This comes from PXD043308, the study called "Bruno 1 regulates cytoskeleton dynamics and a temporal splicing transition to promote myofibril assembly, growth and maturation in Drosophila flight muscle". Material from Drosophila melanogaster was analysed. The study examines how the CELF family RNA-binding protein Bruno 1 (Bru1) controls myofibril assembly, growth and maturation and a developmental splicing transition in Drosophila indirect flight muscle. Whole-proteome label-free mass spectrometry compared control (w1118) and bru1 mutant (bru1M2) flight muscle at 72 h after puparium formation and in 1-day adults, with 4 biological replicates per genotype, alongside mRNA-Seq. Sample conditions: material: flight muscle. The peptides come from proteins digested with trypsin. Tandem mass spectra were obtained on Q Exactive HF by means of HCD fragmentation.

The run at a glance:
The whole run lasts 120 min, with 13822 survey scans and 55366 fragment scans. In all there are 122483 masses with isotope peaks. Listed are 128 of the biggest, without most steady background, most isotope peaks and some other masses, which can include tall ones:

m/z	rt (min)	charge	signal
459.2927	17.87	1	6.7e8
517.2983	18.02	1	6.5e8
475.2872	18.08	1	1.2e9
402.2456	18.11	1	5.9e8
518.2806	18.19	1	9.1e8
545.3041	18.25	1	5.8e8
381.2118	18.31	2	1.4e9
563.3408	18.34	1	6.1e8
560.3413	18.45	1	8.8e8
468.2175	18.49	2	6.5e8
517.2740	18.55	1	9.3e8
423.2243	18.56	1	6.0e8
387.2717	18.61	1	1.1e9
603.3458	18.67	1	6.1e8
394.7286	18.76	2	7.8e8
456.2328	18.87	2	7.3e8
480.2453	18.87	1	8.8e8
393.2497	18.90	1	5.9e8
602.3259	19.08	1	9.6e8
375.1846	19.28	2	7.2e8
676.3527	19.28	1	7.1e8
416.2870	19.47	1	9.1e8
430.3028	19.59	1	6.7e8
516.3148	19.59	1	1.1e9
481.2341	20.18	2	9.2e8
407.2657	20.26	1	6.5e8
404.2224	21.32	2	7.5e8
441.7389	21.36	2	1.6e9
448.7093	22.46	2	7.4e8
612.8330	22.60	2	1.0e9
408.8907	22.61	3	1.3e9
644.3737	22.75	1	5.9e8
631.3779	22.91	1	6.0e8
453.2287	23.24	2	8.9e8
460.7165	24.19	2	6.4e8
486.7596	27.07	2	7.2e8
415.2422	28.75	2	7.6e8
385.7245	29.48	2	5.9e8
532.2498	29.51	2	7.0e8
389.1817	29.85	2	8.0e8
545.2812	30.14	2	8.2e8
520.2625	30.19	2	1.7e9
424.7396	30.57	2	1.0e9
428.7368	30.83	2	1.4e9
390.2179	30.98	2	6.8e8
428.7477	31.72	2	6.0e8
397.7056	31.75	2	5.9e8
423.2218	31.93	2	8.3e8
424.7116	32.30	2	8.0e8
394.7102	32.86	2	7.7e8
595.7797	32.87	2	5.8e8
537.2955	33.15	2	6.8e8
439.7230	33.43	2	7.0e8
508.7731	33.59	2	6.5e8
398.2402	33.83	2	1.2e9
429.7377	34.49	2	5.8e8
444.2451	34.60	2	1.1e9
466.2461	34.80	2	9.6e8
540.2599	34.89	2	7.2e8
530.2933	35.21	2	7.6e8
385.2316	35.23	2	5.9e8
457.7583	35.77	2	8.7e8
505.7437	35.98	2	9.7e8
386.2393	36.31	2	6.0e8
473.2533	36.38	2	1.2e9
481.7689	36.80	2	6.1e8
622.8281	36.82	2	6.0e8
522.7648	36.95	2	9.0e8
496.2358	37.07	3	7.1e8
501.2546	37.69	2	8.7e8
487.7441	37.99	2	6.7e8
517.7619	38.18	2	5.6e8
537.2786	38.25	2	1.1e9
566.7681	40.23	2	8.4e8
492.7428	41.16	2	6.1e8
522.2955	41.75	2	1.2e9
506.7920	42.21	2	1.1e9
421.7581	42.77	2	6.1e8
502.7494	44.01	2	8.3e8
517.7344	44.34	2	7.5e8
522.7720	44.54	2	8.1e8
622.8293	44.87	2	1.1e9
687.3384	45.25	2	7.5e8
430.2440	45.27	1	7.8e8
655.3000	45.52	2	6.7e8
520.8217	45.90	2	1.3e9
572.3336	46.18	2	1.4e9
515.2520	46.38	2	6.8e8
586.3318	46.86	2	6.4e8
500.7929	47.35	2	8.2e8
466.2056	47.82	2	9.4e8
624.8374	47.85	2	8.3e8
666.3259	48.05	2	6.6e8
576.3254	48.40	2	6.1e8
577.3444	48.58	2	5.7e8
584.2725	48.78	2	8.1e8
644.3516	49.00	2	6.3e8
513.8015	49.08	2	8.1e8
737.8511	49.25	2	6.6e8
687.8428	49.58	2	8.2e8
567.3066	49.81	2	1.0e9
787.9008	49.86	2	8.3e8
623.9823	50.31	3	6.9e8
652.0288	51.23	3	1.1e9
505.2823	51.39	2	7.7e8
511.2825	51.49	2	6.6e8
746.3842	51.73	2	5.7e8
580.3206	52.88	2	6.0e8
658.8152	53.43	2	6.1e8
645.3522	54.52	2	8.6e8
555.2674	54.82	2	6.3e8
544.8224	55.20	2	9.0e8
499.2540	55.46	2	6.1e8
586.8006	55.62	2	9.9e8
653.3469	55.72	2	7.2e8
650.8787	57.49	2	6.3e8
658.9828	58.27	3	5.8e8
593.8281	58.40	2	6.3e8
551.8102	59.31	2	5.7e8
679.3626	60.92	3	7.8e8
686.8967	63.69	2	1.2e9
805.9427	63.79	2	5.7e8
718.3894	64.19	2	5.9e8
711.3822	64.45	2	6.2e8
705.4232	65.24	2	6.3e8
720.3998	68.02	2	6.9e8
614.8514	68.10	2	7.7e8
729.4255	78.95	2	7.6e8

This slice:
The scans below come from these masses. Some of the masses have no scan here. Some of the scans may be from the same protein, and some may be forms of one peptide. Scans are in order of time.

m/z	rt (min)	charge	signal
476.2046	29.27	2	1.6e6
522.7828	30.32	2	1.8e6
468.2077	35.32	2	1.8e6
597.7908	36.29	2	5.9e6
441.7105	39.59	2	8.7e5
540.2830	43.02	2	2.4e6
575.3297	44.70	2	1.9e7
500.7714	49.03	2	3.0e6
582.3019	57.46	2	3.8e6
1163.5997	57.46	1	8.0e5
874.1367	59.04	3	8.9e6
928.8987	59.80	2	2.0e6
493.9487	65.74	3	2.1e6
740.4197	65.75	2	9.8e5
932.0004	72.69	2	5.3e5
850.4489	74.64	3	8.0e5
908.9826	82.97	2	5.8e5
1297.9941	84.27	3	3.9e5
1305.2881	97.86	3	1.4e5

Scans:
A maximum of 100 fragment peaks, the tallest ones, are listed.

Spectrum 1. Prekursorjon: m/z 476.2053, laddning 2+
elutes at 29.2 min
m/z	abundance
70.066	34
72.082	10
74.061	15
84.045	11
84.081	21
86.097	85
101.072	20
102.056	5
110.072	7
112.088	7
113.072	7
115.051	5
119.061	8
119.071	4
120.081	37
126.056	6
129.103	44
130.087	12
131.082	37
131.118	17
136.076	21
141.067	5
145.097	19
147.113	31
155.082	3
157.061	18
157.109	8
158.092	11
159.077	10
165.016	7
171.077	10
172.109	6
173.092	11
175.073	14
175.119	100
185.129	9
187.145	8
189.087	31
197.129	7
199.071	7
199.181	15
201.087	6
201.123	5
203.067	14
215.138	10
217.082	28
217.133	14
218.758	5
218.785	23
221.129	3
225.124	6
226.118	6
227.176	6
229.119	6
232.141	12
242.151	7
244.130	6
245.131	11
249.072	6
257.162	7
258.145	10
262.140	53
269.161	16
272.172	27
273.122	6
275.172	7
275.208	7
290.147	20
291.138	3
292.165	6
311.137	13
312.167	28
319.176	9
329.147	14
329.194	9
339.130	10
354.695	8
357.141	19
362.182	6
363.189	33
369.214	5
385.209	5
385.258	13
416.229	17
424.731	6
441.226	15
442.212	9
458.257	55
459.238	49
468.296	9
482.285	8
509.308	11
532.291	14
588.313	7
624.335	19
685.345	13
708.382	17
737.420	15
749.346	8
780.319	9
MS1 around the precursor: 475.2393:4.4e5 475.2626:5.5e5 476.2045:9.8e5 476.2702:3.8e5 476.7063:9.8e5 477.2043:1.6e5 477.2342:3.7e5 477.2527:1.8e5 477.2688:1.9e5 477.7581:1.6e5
Fragment annotation: y1 175.119, imm(L/I) 86.097, imm(P) 70.066, y2 272.172, b2 203.067, y4 532.291, a2 175.073, y3 385.258, y6-CH4SO 685.345, y1-NH3 158.092, y4-CH4SO 468.296, y6 749.346, y1-H2O 157.109, imm(R-NH3) 112.088
Peptide: SDGC[Carbamidomethyl]M[Oxidation]LPR [near certain]
Source protein: Large ribosomal subunit protein mL66 (mRpS18A, Q8IGA1)

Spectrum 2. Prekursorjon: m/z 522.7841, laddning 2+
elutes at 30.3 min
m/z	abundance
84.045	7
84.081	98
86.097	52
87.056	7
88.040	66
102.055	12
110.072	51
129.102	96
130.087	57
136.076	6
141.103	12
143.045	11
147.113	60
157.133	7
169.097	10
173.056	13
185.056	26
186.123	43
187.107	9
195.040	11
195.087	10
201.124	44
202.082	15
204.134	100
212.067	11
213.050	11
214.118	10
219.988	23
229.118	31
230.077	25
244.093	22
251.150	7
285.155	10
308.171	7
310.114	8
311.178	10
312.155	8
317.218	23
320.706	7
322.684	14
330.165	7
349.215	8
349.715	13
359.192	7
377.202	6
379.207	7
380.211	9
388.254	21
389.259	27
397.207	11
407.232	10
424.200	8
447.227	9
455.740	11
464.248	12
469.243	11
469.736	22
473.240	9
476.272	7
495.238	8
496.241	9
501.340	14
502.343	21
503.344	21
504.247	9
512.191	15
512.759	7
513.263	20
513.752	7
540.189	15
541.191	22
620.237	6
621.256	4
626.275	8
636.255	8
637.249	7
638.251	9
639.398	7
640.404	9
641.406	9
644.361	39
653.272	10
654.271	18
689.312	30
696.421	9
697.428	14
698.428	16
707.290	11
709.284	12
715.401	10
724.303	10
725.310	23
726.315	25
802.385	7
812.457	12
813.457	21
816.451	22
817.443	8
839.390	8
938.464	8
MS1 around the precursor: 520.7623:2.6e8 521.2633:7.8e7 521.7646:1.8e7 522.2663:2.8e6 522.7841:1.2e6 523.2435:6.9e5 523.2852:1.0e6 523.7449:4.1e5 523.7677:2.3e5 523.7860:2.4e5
Fragment annotation: imm(K-NH3) 84.081, y1-H2O 129.102, y1 147.113, y1-NH3 130.087, a2 201.124, y6 644.361, b2 229.118, y8 816.451, y6²⁺ 322.684, imm(E) 102.055, y7 715.401, b3-H2O 312.155, y4 476.272, b3 330.165, imm(E-H2O) 84.045, y3-H2O 359.192, y3 377.202
Peptide: VETAPAVETK [near certain]
Source protein: LD30448p (CG10576, Q5U0Z2)

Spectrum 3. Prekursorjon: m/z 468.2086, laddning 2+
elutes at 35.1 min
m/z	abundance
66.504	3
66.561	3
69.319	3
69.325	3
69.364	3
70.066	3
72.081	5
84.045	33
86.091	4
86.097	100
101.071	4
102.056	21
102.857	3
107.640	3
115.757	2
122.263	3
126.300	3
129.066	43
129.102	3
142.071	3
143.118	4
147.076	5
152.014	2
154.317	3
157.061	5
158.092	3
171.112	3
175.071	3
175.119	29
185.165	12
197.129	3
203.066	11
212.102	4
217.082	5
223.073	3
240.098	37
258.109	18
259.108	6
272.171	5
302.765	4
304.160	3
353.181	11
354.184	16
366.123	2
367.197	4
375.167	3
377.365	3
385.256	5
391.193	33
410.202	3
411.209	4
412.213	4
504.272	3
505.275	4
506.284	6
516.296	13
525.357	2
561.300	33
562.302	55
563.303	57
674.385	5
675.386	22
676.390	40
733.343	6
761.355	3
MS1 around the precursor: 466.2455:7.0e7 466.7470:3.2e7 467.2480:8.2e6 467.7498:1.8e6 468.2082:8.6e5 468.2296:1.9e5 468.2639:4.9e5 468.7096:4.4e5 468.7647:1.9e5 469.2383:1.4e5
Compared with scan 1, the neutral mass is about 15.99 Da lighter. Recurring here: that scan's b2, y1, y2 and y3. Shifted by that mass: that scan's y4 to 516.296, y6 to 733.343.
Fragment annotation: imm(L/I) 86.097, y1 175.119, y4 516.296, b2 203.066, y6 733.343, y2 272.171, y3 385.256, y1-NH3 158.092, imm(P) 70.066, a2 175.071
Peptide: SDGC[Carbamidomethyl]MLPR [near certain]
Source protein: Large ribosomal subunit protein mL66 (mRpS18A, Q8IGA1)

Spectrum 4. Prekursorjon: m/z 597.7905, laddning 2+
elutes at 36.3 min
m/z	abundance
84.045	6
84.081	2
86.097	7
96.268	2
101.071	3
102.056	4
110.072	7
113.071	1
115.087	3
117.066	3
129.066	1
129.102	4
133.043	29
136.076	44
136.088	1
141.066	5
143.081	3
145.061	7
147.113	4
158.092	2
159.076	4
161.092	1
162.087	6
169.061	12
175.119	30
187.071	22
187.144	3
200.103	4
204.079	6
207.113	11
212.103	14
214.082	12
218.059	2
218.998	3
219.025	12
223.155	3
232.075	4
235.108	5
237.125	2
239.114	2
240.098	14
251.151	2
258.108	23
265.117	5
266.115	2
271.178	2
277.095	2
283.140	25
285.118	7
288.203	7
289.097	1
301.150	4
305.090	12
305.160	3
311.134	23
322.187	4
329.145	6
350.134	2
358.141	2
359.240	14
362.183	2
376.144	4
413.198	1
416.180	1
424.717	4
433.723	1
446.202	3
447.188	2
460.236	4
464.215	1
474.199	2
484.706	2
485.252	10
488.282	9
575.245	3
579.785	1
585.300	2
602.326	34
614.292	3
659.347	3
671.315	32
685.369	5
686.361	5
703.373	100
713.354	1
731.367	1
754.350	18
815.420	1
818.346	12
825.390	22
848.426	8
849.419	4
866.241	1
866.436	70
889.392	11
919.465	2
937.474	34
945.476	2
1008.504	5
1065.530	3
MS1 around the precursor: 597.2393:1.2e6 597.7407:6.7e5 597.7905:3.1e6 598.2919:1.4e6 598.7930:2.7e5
Fragment annotation: y6 703.373, y7 866.436, imm(Y) 136.076, y8 937.474, y5 602.326, y1 175.119, b3 258.108, b4-H2O 311.134, b2 187.071, y3 359.240, b3-H2O 240.098, b2-H2O 169.061, internal AY-CO 207.113, y4 488.282, y7-H2O 848.426, imm(L/I) 86.097, y2 288.203, imm(E-H2O) 84.045, b4 329.145, y9 1008.504, y6-H2O 685.369, internal YT 265.117, internal AY 235.108, y7-H2O²⁺ 424.717, a2 159.076, a4 301.150, internal GAA 200.103, a1 102.056, y8-H2O²⁺ 460.236, internal GA-CO 101.071, y10 1065.530, b6-H2O 575.245, internal AA-CO 115.087, internal AA 143.081, y1-NH3 158.092, y5-NH3 585.300, b5-H2O 474.199, y2-NH3 271.178, internal YT-CO 237.125, y8-H2O 919.465, internal TNEA 416.180, y7²⁺ 433.723, internal GA 129.066
Peptide: EGAAYTNEAIR [near certain]
Source protein: Uncharacterized protein, isoform A (Dmel\CG17127, Q9VKQ2)

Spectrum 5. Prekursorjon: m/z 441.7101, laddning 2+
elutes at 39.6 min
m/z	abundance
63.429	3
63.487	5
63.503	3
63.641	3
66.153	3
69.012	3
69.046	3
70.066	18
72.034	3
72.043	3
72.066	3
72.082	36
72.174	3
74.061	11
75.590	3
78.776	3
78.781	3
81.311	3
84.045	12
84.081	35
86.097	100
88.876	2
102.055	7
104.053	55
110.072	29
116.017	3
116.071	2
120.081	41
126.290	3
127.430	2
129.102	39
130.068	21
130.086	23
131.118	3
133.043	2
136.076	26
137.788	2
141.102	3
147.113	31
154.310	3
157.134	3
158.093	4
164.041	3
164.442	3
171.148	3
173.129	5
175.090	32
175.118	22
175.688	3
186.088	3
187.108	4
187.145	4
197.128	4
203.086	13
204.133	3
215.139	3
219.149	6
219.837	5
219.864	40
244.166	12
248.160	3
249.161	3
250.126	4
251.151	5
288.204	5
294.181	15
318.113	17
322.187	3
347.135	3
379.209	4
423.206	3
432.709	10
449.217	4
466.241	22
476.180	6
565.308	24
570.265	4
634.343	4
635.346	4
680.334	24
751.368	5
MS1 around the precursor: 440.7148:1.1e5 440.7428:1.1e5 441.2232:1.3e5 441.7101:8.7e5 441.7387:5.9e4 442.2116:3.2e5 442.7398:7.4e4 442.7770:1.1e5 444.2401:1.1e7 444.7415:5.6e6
Fragment annotation: imm(M) 104.053, imm(F) 120.081, imm(V) 72.082, a2 175.090, y5 565.308, y6 680.334, y4 466.241, y1 175.118, b3 318.113, b2 203.086, prec-H2O²⁺ 432.709, y7 751.368, y1-NH3 158.093, y3 379.209, y4-NH3 449.217, y2 322.187
Peptide: MADVSGFR [near certain]
Source protein: Protein seele (sel, Q7JXF7)

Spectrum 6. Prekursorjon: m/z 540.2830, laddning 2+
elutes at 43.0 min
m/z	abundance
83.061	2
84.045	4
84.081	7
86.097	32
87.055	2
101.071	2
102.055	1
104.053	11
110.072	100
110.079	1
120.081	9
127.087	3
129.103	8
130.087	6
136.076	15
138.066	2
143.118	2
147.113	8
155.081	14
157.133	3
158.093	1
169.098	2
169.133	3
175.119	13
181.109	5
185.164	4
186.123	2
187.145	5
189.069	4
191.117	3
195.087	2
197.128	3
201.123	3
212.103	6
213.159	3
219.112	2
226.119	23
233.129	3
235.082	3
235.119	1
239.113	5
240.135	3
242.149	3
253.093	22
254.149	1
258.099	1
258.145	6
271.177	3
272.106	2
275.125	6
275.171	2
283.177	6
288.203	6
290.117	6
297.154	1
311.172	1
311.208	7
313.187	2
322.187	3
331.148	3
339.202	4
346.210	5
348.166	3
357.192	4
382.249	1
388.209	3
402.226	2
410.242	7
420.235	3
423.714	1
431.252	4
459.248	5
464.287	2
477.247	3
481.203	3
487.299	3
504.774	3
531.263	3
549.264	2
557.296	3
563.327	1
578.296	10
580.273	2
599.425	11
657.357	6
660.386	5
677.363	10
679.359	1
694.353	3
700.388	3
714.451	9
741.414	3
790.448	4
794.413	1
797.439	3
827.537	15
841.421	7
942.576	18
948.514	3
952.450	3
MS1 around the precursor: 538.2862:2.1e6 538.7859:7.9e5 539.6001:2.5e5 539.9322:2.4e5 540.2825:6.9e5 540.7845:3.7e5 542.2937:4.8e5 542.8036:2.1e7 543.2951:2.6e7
Fragment annotation: imm(L/I) 86.097, imm(M) 104.053, y6 677.363, y5 578.296, y1 147.113, y1-H2O 129.103, imm(K-NH3) 84.081, b3 290.117, y1-NH3 130.087, y2-NH3 258.145, y3 346.210, imm(Q-NH3) 84.045, b2 189.069, y7 790.448, y4 477.247, y9 948.514, b3-H2O 272.106, imm(Q) 101.071, y2 275.171
Peptide: MGTLVTMAQK [near certain]
Source protein: Large ribosomal subunit protein mL66 (mRpS18A, Q8IGA1)

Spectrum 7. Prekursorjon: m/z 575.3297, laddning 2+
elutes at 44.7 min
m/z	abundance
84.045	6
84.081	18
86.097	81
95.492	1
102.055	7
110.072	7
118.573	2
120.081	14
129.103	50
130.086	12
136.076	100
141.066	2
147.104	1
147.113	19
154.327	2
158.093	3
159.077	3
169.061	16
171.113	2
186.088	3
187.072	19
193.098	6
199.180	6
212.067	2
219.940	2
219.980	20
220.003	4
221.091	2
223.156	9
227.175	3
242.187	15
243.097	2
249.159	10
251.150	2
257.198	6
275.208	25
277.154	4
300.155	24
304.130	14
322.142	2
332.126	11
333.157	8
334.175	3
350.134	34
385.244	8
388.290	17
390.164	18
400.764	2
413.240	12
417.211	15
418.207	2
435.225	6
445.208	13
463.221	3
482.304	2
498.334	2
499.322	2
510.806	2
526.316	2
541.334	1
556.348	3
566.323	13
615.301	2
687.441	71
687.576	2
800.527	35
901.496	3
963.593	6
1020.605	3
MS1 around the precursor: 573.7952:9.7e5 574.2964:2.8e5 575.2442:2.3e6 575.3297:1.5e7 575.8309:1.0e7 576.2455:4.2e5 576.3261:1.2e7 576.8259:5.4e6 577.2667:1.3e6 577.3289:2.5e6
Fragment annotation: none
Peptide: unidentified

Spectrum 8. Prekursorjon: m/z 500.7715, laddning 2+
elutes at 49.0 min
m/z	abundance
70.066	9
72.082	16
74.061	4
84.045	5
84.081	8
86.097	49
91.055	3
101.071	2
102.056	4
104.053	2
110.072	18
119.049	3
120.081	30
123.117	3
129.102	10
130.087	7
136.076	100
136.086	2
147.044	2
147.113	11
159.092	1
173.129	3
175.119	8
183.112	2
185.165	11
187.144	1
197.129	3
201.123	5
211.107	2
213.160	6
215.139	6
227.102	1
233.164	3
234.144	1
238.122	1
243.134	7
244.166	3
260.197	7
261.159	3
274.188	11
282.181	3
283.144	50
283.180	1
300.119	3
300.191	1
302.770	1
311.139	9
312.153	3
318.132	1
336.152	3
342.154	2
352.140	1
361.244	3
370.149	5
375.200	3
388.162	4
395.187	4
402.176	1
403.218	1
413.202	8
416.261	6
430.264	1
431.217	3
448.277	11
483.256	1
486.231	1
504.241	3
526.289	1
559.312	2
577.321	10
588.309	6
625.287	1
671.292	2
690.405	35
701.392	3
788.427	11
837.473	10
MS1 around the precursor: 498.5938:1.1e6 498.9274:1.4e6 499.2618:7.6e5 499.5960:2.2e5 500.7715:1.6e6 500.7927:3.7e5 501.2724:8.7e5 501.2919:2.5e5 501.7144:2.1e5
Fragment annotation: imm(Y) 136.076, a2 283.144, imm(L/I) 86.097, y6 690.405, imm(F) 120.081, y1 147.113, y4 448.277, y1-H2O 129.102, y7 837.473, y5 577.321, b2 311.139, imm(K-NH3) 84.081, y2 260.197, internal LE 243.134, y1-NH3 130.087, internal TI 215.139, imm(E-H2O) 84.045, imm(E) 102.056, imm(T) 74.061, internal FL-CO 233.164, internal LEST 431.217, y3 361.244, internal FL 261.159, internal EST-H2O 300.119, internal TI-H2O 197.129, y5-H2O 559.312, internal EST 318.132, internal TI-CO 187.144, y4-H2O 430.264
Peptide: YFLESTIK [near certain]
Source protein: Large ribosomal subunit protein mL66 (mRpS18A, Q8IGA1)
Looks chimeric with: VLSIGDGIAR, 2+, precursor 500.79. Ions: y1 175.119, b2 213.160, b3 300.191, y4 416.261, y6 588.309, y7 701.392, y8 788.427

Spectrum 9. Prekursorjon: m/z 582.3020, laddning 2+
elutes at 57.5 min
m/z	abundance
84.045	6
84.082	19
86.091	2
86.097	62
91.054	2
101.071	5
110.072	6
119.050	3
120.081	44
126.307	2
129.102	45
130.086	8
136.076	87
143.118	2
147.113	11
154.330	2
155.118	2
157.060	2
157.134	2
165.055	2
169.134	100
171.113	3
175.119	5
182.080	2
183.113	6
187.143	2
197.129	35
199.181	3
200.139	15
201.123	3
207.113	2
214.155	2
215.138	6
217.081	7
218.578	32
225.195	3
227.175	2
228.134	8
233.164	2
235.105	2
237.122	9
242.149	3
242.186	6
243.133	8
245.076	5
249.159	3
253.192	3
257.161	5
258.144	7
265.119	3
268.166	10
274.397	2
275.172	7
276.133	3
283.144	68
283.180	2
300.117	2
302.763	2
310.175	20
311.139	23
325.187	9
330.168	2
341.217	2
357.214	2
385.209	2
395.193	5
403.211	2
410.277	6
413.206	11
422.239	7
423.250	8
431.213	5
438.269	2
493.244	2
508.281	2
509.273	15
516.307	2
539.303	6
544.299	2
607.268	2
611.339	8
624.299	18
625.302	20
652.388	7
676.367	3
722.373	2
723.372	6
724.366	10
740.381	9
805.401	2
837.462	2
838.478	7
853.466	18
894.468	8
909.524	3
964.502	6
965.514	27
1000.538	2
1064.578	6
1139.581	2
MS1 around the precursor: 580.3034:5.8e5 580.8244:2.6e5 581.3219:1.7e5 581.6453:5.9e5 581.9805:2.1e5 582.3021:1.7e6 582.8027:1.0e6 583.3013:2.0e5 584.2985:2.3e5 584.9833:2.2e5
Compared with scan 8, the neutral mass is about 163.06 Da heavier. Recurring here: scan 8's b2. Moved by the same mass: that scan's y1 to 310.175 (y2 here), y4 to 611.339 (y5 here), y5 to 740.381 (y6 here), y6 to 853.466 (y7 here), y7 to 1000.538 (y8 here).
Fragment annotation: imm(Y) 136.076, a2 283.144, imm(L/I) 86.097, imm(F) 120.081, b2 311.139, y2 310.175, imm(K-NH3) 84.082, y7 853.466, y6 740.381, y5 611.339, imm(E-H2O) 84.045, internal LEST 431.213, y8 1000.538, y1 182.080, y6-H2O 722.373, internal LES 330.168
Peptide: YFLESTIKY [near certain]
Source protein: Large ribosomal subunit protein mL66 (mRpS18A, Q8IGA1)

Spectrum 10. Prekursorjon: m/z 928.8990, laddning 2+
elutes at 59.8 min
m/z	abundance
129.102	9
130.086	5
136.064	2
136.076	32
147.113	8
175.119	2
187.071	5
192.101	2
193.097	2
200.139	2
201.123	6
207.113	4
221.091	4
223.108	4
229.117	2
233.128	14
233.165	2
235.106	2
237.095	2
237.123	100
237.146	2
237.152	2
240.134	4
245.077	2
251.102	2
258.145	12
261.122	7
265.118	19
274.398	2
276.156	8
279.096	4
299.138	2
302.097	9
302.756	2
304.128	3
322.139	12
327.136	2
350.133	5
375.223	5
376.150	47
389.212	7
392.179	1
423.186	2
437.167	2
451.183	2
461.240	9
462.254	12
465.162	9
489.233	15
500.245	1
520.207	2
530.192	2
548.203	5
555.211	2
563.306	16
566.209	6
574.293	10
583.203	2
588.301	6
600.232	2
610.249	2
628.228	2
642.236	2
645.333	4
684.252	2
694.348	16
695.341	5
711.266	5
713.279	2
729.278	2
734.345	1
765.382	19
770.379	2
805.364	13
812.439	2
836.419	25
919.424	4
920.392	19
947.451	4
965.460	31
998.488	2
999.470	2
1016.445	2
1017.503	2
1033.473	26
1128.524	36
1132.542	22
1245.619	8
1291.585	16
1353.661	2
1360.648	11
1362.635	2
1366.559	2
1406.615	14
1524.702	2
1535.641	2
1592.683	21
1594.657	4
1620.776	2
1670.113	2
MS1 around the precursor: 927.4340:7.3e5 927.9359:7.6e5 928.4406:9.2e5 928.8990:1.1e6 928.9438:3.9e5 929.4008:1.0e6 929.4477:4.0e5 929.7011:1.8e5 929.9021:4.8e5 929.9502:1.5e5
Fragment annotation: a2 237.123, y10 1128.524, imm(Y) 136.076, y9 965.460, y8 836.419, y14 1592.683, b2 265.118, prec-NH3²⁺ 920.392, y7 765.382, y11 1291.585, y6 694.348, y5 563.306, y12 1406.615, b3 322.139, y4 462.254, y2-H2O 258.145, y1-H2O 129.102, internal GED 302.097, internal YGED 465.162, y2 276.156, y1 147.113, internal VE-CO 201.123, b5 566.209, internal GE 187.071, b5-H2O 548.203, b6-H2O 711.266, internal YGE 350.133, y1-NH3 130.086, y3 375.223, internal YG 221.091, y9-H2O 947.451, internal DY 279.096, b3-H2O 304.128, b4 451.183, internal DY-CO 251.102, internal YG-CO 193.097, internal VE 229.117, internal YY-CO 299.138, y13 1535.641, a4 423.186, b6 729.278, internal ED 245.077, internal YY 327.136
Peptide: TYGEDYYEAAMTSVEK [near certain]
Source protein: GH26015p (Dmel\CG8888, Q7K3N4)

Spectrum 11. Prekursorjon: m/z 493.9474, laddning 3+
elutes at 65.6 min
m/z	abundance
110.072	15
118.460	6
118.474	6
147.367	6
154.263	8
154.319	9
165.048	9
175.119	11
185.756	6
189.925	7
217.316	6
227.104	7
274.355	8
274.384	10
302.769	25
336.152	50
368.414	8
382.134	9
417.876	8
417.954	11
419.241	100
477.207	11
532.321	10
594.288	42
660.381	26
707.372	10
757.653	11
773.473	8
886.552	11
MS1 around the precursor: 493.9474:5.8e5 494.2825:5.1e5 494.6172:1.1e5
Fragment annotation: y3 419.241, b5 594.288, y6 660.381, imm(H) 110.072, y8 886.552, y1 175.119, b4-H2O 477.207, y4 532.321, b6 707.372, internal DEH 382.134, y7 773.473
Peptide: IDEHVILGALPFR [near certain]
Source protein: Phosphatidylglycerophosphatase and protein-tyrosine phosphatase 1 (PTPMT1, Q86BN8)

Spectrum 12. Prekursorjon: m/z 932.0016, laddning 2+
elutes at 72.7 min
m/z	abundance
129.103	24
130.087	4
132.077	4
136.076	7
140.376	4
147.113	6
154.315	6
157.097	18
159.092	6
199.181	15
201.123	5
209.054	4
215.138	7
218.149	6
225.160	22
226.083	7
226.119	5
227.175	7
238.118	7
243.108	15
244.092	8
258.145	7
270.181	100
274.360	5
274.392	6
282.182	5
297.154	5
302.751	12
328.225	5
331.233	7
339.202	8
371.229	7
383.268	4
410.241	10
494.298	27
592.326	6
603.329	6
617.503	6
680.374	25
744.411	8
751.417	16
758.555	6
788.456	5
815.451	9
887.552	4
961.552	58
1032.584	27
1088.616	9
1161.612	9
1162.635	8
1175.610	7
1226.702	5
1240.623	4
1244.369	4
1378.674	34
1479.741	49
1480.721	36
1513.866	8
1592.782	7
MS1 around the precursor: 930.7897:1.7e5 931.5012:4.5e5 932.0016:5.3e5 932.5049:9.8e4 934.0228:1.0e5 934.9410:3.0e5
Fragment annotation: b3 270.181, y8 961.552, y13 1479.741, y12 1378.674, y4 494.298, y9 1032.584, y5 680.374, a2 129.103, b2 157.097, y6 751.417, internal LI-CO 199.181, y10 1161.612, internal PLAWYL 744.411, internal IT 215.138, internal LI 227.175, imm(Y) 136.076, y3 331.233, imm(W) 159.092, y1 147.113, y2 218.149, internal LIT 328.225, internal APL 282.182, y2-NH3 201.123, b4 383.268, y1-NH3 130.087
Peptide: GVLITGC[Carbamidomethyl]EAPLAWYLAK isolated at M+1 [near certain]
Source protein: GH26015p (Dmel\CG8888, Q7K3N4)

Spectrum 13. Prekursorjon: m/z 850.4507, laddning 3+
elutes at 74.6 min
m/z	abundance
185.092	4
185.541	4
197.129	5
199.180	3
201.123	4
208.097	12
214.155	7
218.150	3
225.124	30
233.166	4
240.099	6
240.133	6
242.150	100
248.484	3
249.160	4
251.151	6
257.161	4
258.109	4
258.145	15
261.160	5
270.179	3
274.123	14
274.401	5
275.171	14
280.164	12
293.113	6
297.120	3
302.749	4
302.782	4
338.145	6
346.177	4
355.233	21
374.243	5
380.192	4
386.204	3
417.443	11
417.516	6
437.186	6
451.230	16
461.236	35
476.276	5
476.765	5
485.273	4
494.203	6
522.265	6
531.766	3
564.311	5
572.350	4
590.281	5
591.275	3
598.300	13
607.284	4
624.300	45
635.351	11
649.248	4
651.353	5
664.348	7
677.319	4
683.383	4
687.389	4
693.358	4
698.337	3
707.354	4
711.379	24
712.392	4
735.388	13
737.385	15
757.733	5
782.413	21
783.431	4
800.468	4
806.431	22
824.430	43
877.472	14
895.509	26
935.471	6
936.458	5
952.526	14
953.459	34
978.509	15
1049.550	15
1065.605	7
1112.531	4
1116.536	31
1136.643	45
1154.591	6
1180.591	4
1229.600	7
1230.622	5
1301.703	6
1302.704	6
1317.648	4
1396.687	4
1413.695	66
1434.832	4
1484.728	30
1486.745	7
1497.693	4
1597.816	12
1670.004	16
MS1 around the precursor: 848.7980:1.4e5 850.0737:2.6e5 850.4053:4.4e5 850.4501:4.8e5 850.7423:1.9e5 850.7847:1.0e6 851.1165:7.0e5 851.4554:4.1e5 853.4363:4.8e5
Fragment annotation: b2 242.150, y12 1413.695, b10 1136.643, y5 624.300, y7 824.430, y4 461.236, y8 953.459, y9 1116.536, b2-NH3 225.124, y13 1484.728, b3 355.233, internal LAEH 451.230, y6 737.385, y2-NH3 258.145, b8 952.526, y2 275.171, y14 1597.816, b9 1065.605, y10 1229.600, a2 214.155, b12-H2O 1302.704, y20²⁺ 1154.591, internal AEH 338.145, internal EQ-H2O 240.099, internal HL 251.151, internal YE 293.113, internal PSLYE 590.281, internal IF 261.160, internal IFL 374.243, b8²⁺ 476.765, internal PS 185.092, internal EQ 258.109, y2-H2O 257.161, internal EHL 380.192, y12-NH3 1396.687, internal IF-CO 233.166, y5-NH3 607.284, y12²⁺ 707.354, internal SL 201.123, internal PSLYES 677.319, b4-NH3 485.273, y12-H2O²⁺ 698.337, y3-H2O 386.204
Peptide: LQIFLAEHLAPSLYESLYGEQK [near certain]
Source protein: GH26015p (Dmel\CG8888, Q7K3N4)

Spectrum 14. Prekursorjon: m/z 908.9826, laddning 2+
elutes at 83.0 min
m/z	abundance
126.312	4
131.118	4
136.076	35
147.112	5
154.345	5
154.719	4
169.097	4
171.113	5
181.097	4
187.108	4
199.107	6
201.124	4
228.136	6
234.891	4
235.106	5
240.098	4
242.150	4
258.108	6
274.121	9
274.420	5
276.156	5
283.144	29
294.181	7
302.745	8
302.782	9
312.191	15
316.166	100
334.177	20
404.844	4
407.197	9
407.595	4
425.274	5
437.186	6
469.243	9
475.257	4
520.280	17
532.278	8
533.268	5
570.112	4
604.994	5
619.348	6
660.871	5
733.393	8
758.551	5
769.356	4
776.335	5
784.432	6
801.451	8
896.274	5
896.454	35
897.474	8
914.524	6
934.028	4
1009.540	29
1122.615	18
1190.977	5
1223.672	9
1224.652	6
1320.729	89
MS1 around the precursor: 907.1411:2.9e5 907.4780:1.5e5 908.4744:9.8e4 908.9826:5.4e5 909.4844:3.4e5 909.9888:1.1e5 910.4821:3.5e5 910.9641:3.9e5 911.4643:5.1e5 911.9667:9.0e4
Fragment annotation: b3-H2O 316.166, y11 1320.729, imm(Y) 136.076, y7 896.454, y8 1009.540, b3 334.177, y9 1122.615, y4 520.280, internal PTL 312.191, y10 1223.672, y3 407.197, y6 733.393, internal PTL-H2O 294.181, y5 619.348, internal PT 199.107, y2 276.156, internal PTLL 425.274, y1 147.112, internal SF 235.106, internal PT-CO 171.113, y11²⁺ 660.871, b2-H2O 169.097, internal PT-H2O 181.097, internal YPTL 475.257, b2 187.108
Peptide: VSFYPTLLYNVLMEK [near certain]
Source protein: Phosphatidylglycerophosphatase and protein-tyrosine phosphatase 1 (PTPMT1, Q86BN8)

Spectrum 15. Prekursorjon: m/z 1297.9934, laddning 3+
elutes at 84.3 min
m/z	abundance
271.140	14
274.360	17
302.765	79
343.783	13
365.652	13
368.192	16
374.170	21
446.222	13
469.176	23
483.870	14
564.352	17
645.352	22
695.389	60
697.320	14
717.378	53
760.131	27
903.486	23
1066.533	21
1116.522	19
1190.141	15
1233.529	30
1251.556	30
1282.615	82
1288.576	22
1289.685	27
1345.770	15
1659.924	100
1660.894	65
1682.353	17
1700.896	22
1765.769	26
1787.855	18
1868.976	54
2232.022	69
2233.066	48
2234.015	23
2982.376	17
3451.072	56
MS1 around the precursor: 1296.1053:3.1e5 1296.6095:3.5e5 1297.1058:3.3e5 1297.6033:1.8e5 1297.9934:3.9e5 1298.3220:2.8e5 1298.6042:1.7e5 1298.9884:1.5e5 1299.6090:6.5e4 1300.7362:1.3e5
Fragment annotation: b16 1659.924, y11 1282.615, y19 2232.022, b6 695.389, y6 717.378, b12 1289.685, y8 903.486, b12²⁺ 645.352, y9 1066.533, internal PFE 374.170, y19²⁺ 1116.522, y15 1787.855, b5 564.352, internal PNGV 368.192, internal NGV 271.140
Peptide: HTVLLMPNGVNLVTGIPFEAENYVSEYSVAQEELK isolated at M+1 [very likely]
Source protein: LD30448p (CG10576, Q5U0Z2)

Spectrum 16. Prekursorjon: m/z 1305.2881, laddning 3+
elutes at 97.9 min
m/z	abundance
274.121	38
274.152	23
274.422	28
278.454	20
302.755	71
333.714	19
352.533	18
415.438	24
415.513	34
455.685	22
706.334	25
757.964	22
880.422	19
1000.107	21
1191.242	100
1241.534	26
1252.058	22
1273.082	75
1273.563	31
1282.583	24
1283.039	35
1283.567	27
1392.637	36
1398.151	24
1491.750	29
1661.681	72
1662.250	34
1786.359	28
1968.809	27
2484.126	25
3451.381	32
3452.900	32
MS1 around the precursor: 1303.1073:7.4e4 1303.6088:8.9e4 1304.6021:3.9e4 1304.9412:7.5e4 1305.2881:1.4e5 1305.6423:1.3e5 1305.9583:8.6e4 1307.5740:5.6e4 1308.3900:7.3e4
Fragment annotation: none
Peptide: unassigned

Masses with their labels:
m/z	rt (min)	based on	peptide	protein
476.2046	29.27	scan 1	SDGC[Carbamidomethyl]M[Oxidation]LPR	mRpS18A
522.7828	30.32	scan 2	VETAPAVETK	LD30448p (Q5U0Z2)
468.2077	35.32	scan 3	SDGC[Carbamidomethyl]MLPR	mRpS18A
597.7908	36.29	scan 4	EGAAYTNEAIR	Uncharacterized protein, isoform A (Q9VKQ2)
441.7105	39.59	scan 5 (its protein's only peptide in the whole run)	MADVSGFR	sel (rests on one peptide)
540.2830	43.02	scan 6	MGTLVTMAQK	mRpS18A
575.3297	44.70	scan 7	unknown	-
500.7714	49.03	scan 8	YFLESTIK	mRpS18A
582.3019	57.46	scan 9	YFLESTIKY	mRpS18A
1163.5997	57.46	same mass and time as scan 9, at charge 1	YFLESTIKY	mRpS18A
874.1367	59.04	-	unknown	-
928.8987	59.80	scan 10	TYGEDYYEAAMTSVEK	GH26015p (Q7K3N4)
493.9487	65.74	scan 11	IDEHVILGALPFR	PTPMT1
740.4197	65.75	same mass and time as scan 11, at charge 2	IDEHVILGALPFR	PTPMT1
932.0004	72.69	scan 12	GVLITGC[Carbamidomethyl]EAPLAWYLAK isolated at M+1	GH26015p (Q7K3N4)
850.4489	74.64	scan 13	LQIFLAEHLAPSLYESLYGEQK	GH26015p (Q7K3N4)
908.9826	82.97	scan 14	VSFYPTLLYNVLMEK	PTPMT1
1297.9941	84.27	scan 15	HTVLLMPNGVNLVTGIPFEAENYVSEYSVAQEELK isolated at M+1	LD30448p (Q5U0Z2)
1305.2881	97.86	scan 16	unknown	-

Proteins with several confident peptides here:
- Scans 1, 3, 6, 8 and 9: 4 peptides of Large ribosomal subunit protein mL66 (mRpS18A, Q8IGA1). These scans cover residues 90-97, 110-119 and 147-155 of its 155 residues.
- Scans 2 and 15: 2 peptides of LD30448p (CG10576, Q5U0Z2). These scans cover residues 320-354 and 381-390 of its 391 residues.
- Scans 10, 12 and 13: 3 peptides of GH26015p (Dmel\CG8888, Q7K3N4). These scans cover residues 97-113, 311-326 and 363-384 of its 388 residues.
- Scans 11 and 14: 2 peptides of Phosphatidylglycerophosphatase and protein-tyrosine phosphatase 1 (PTPMT1, Q86BN8). These scans cover residues 11-25 and 35-47 of its 200 residues.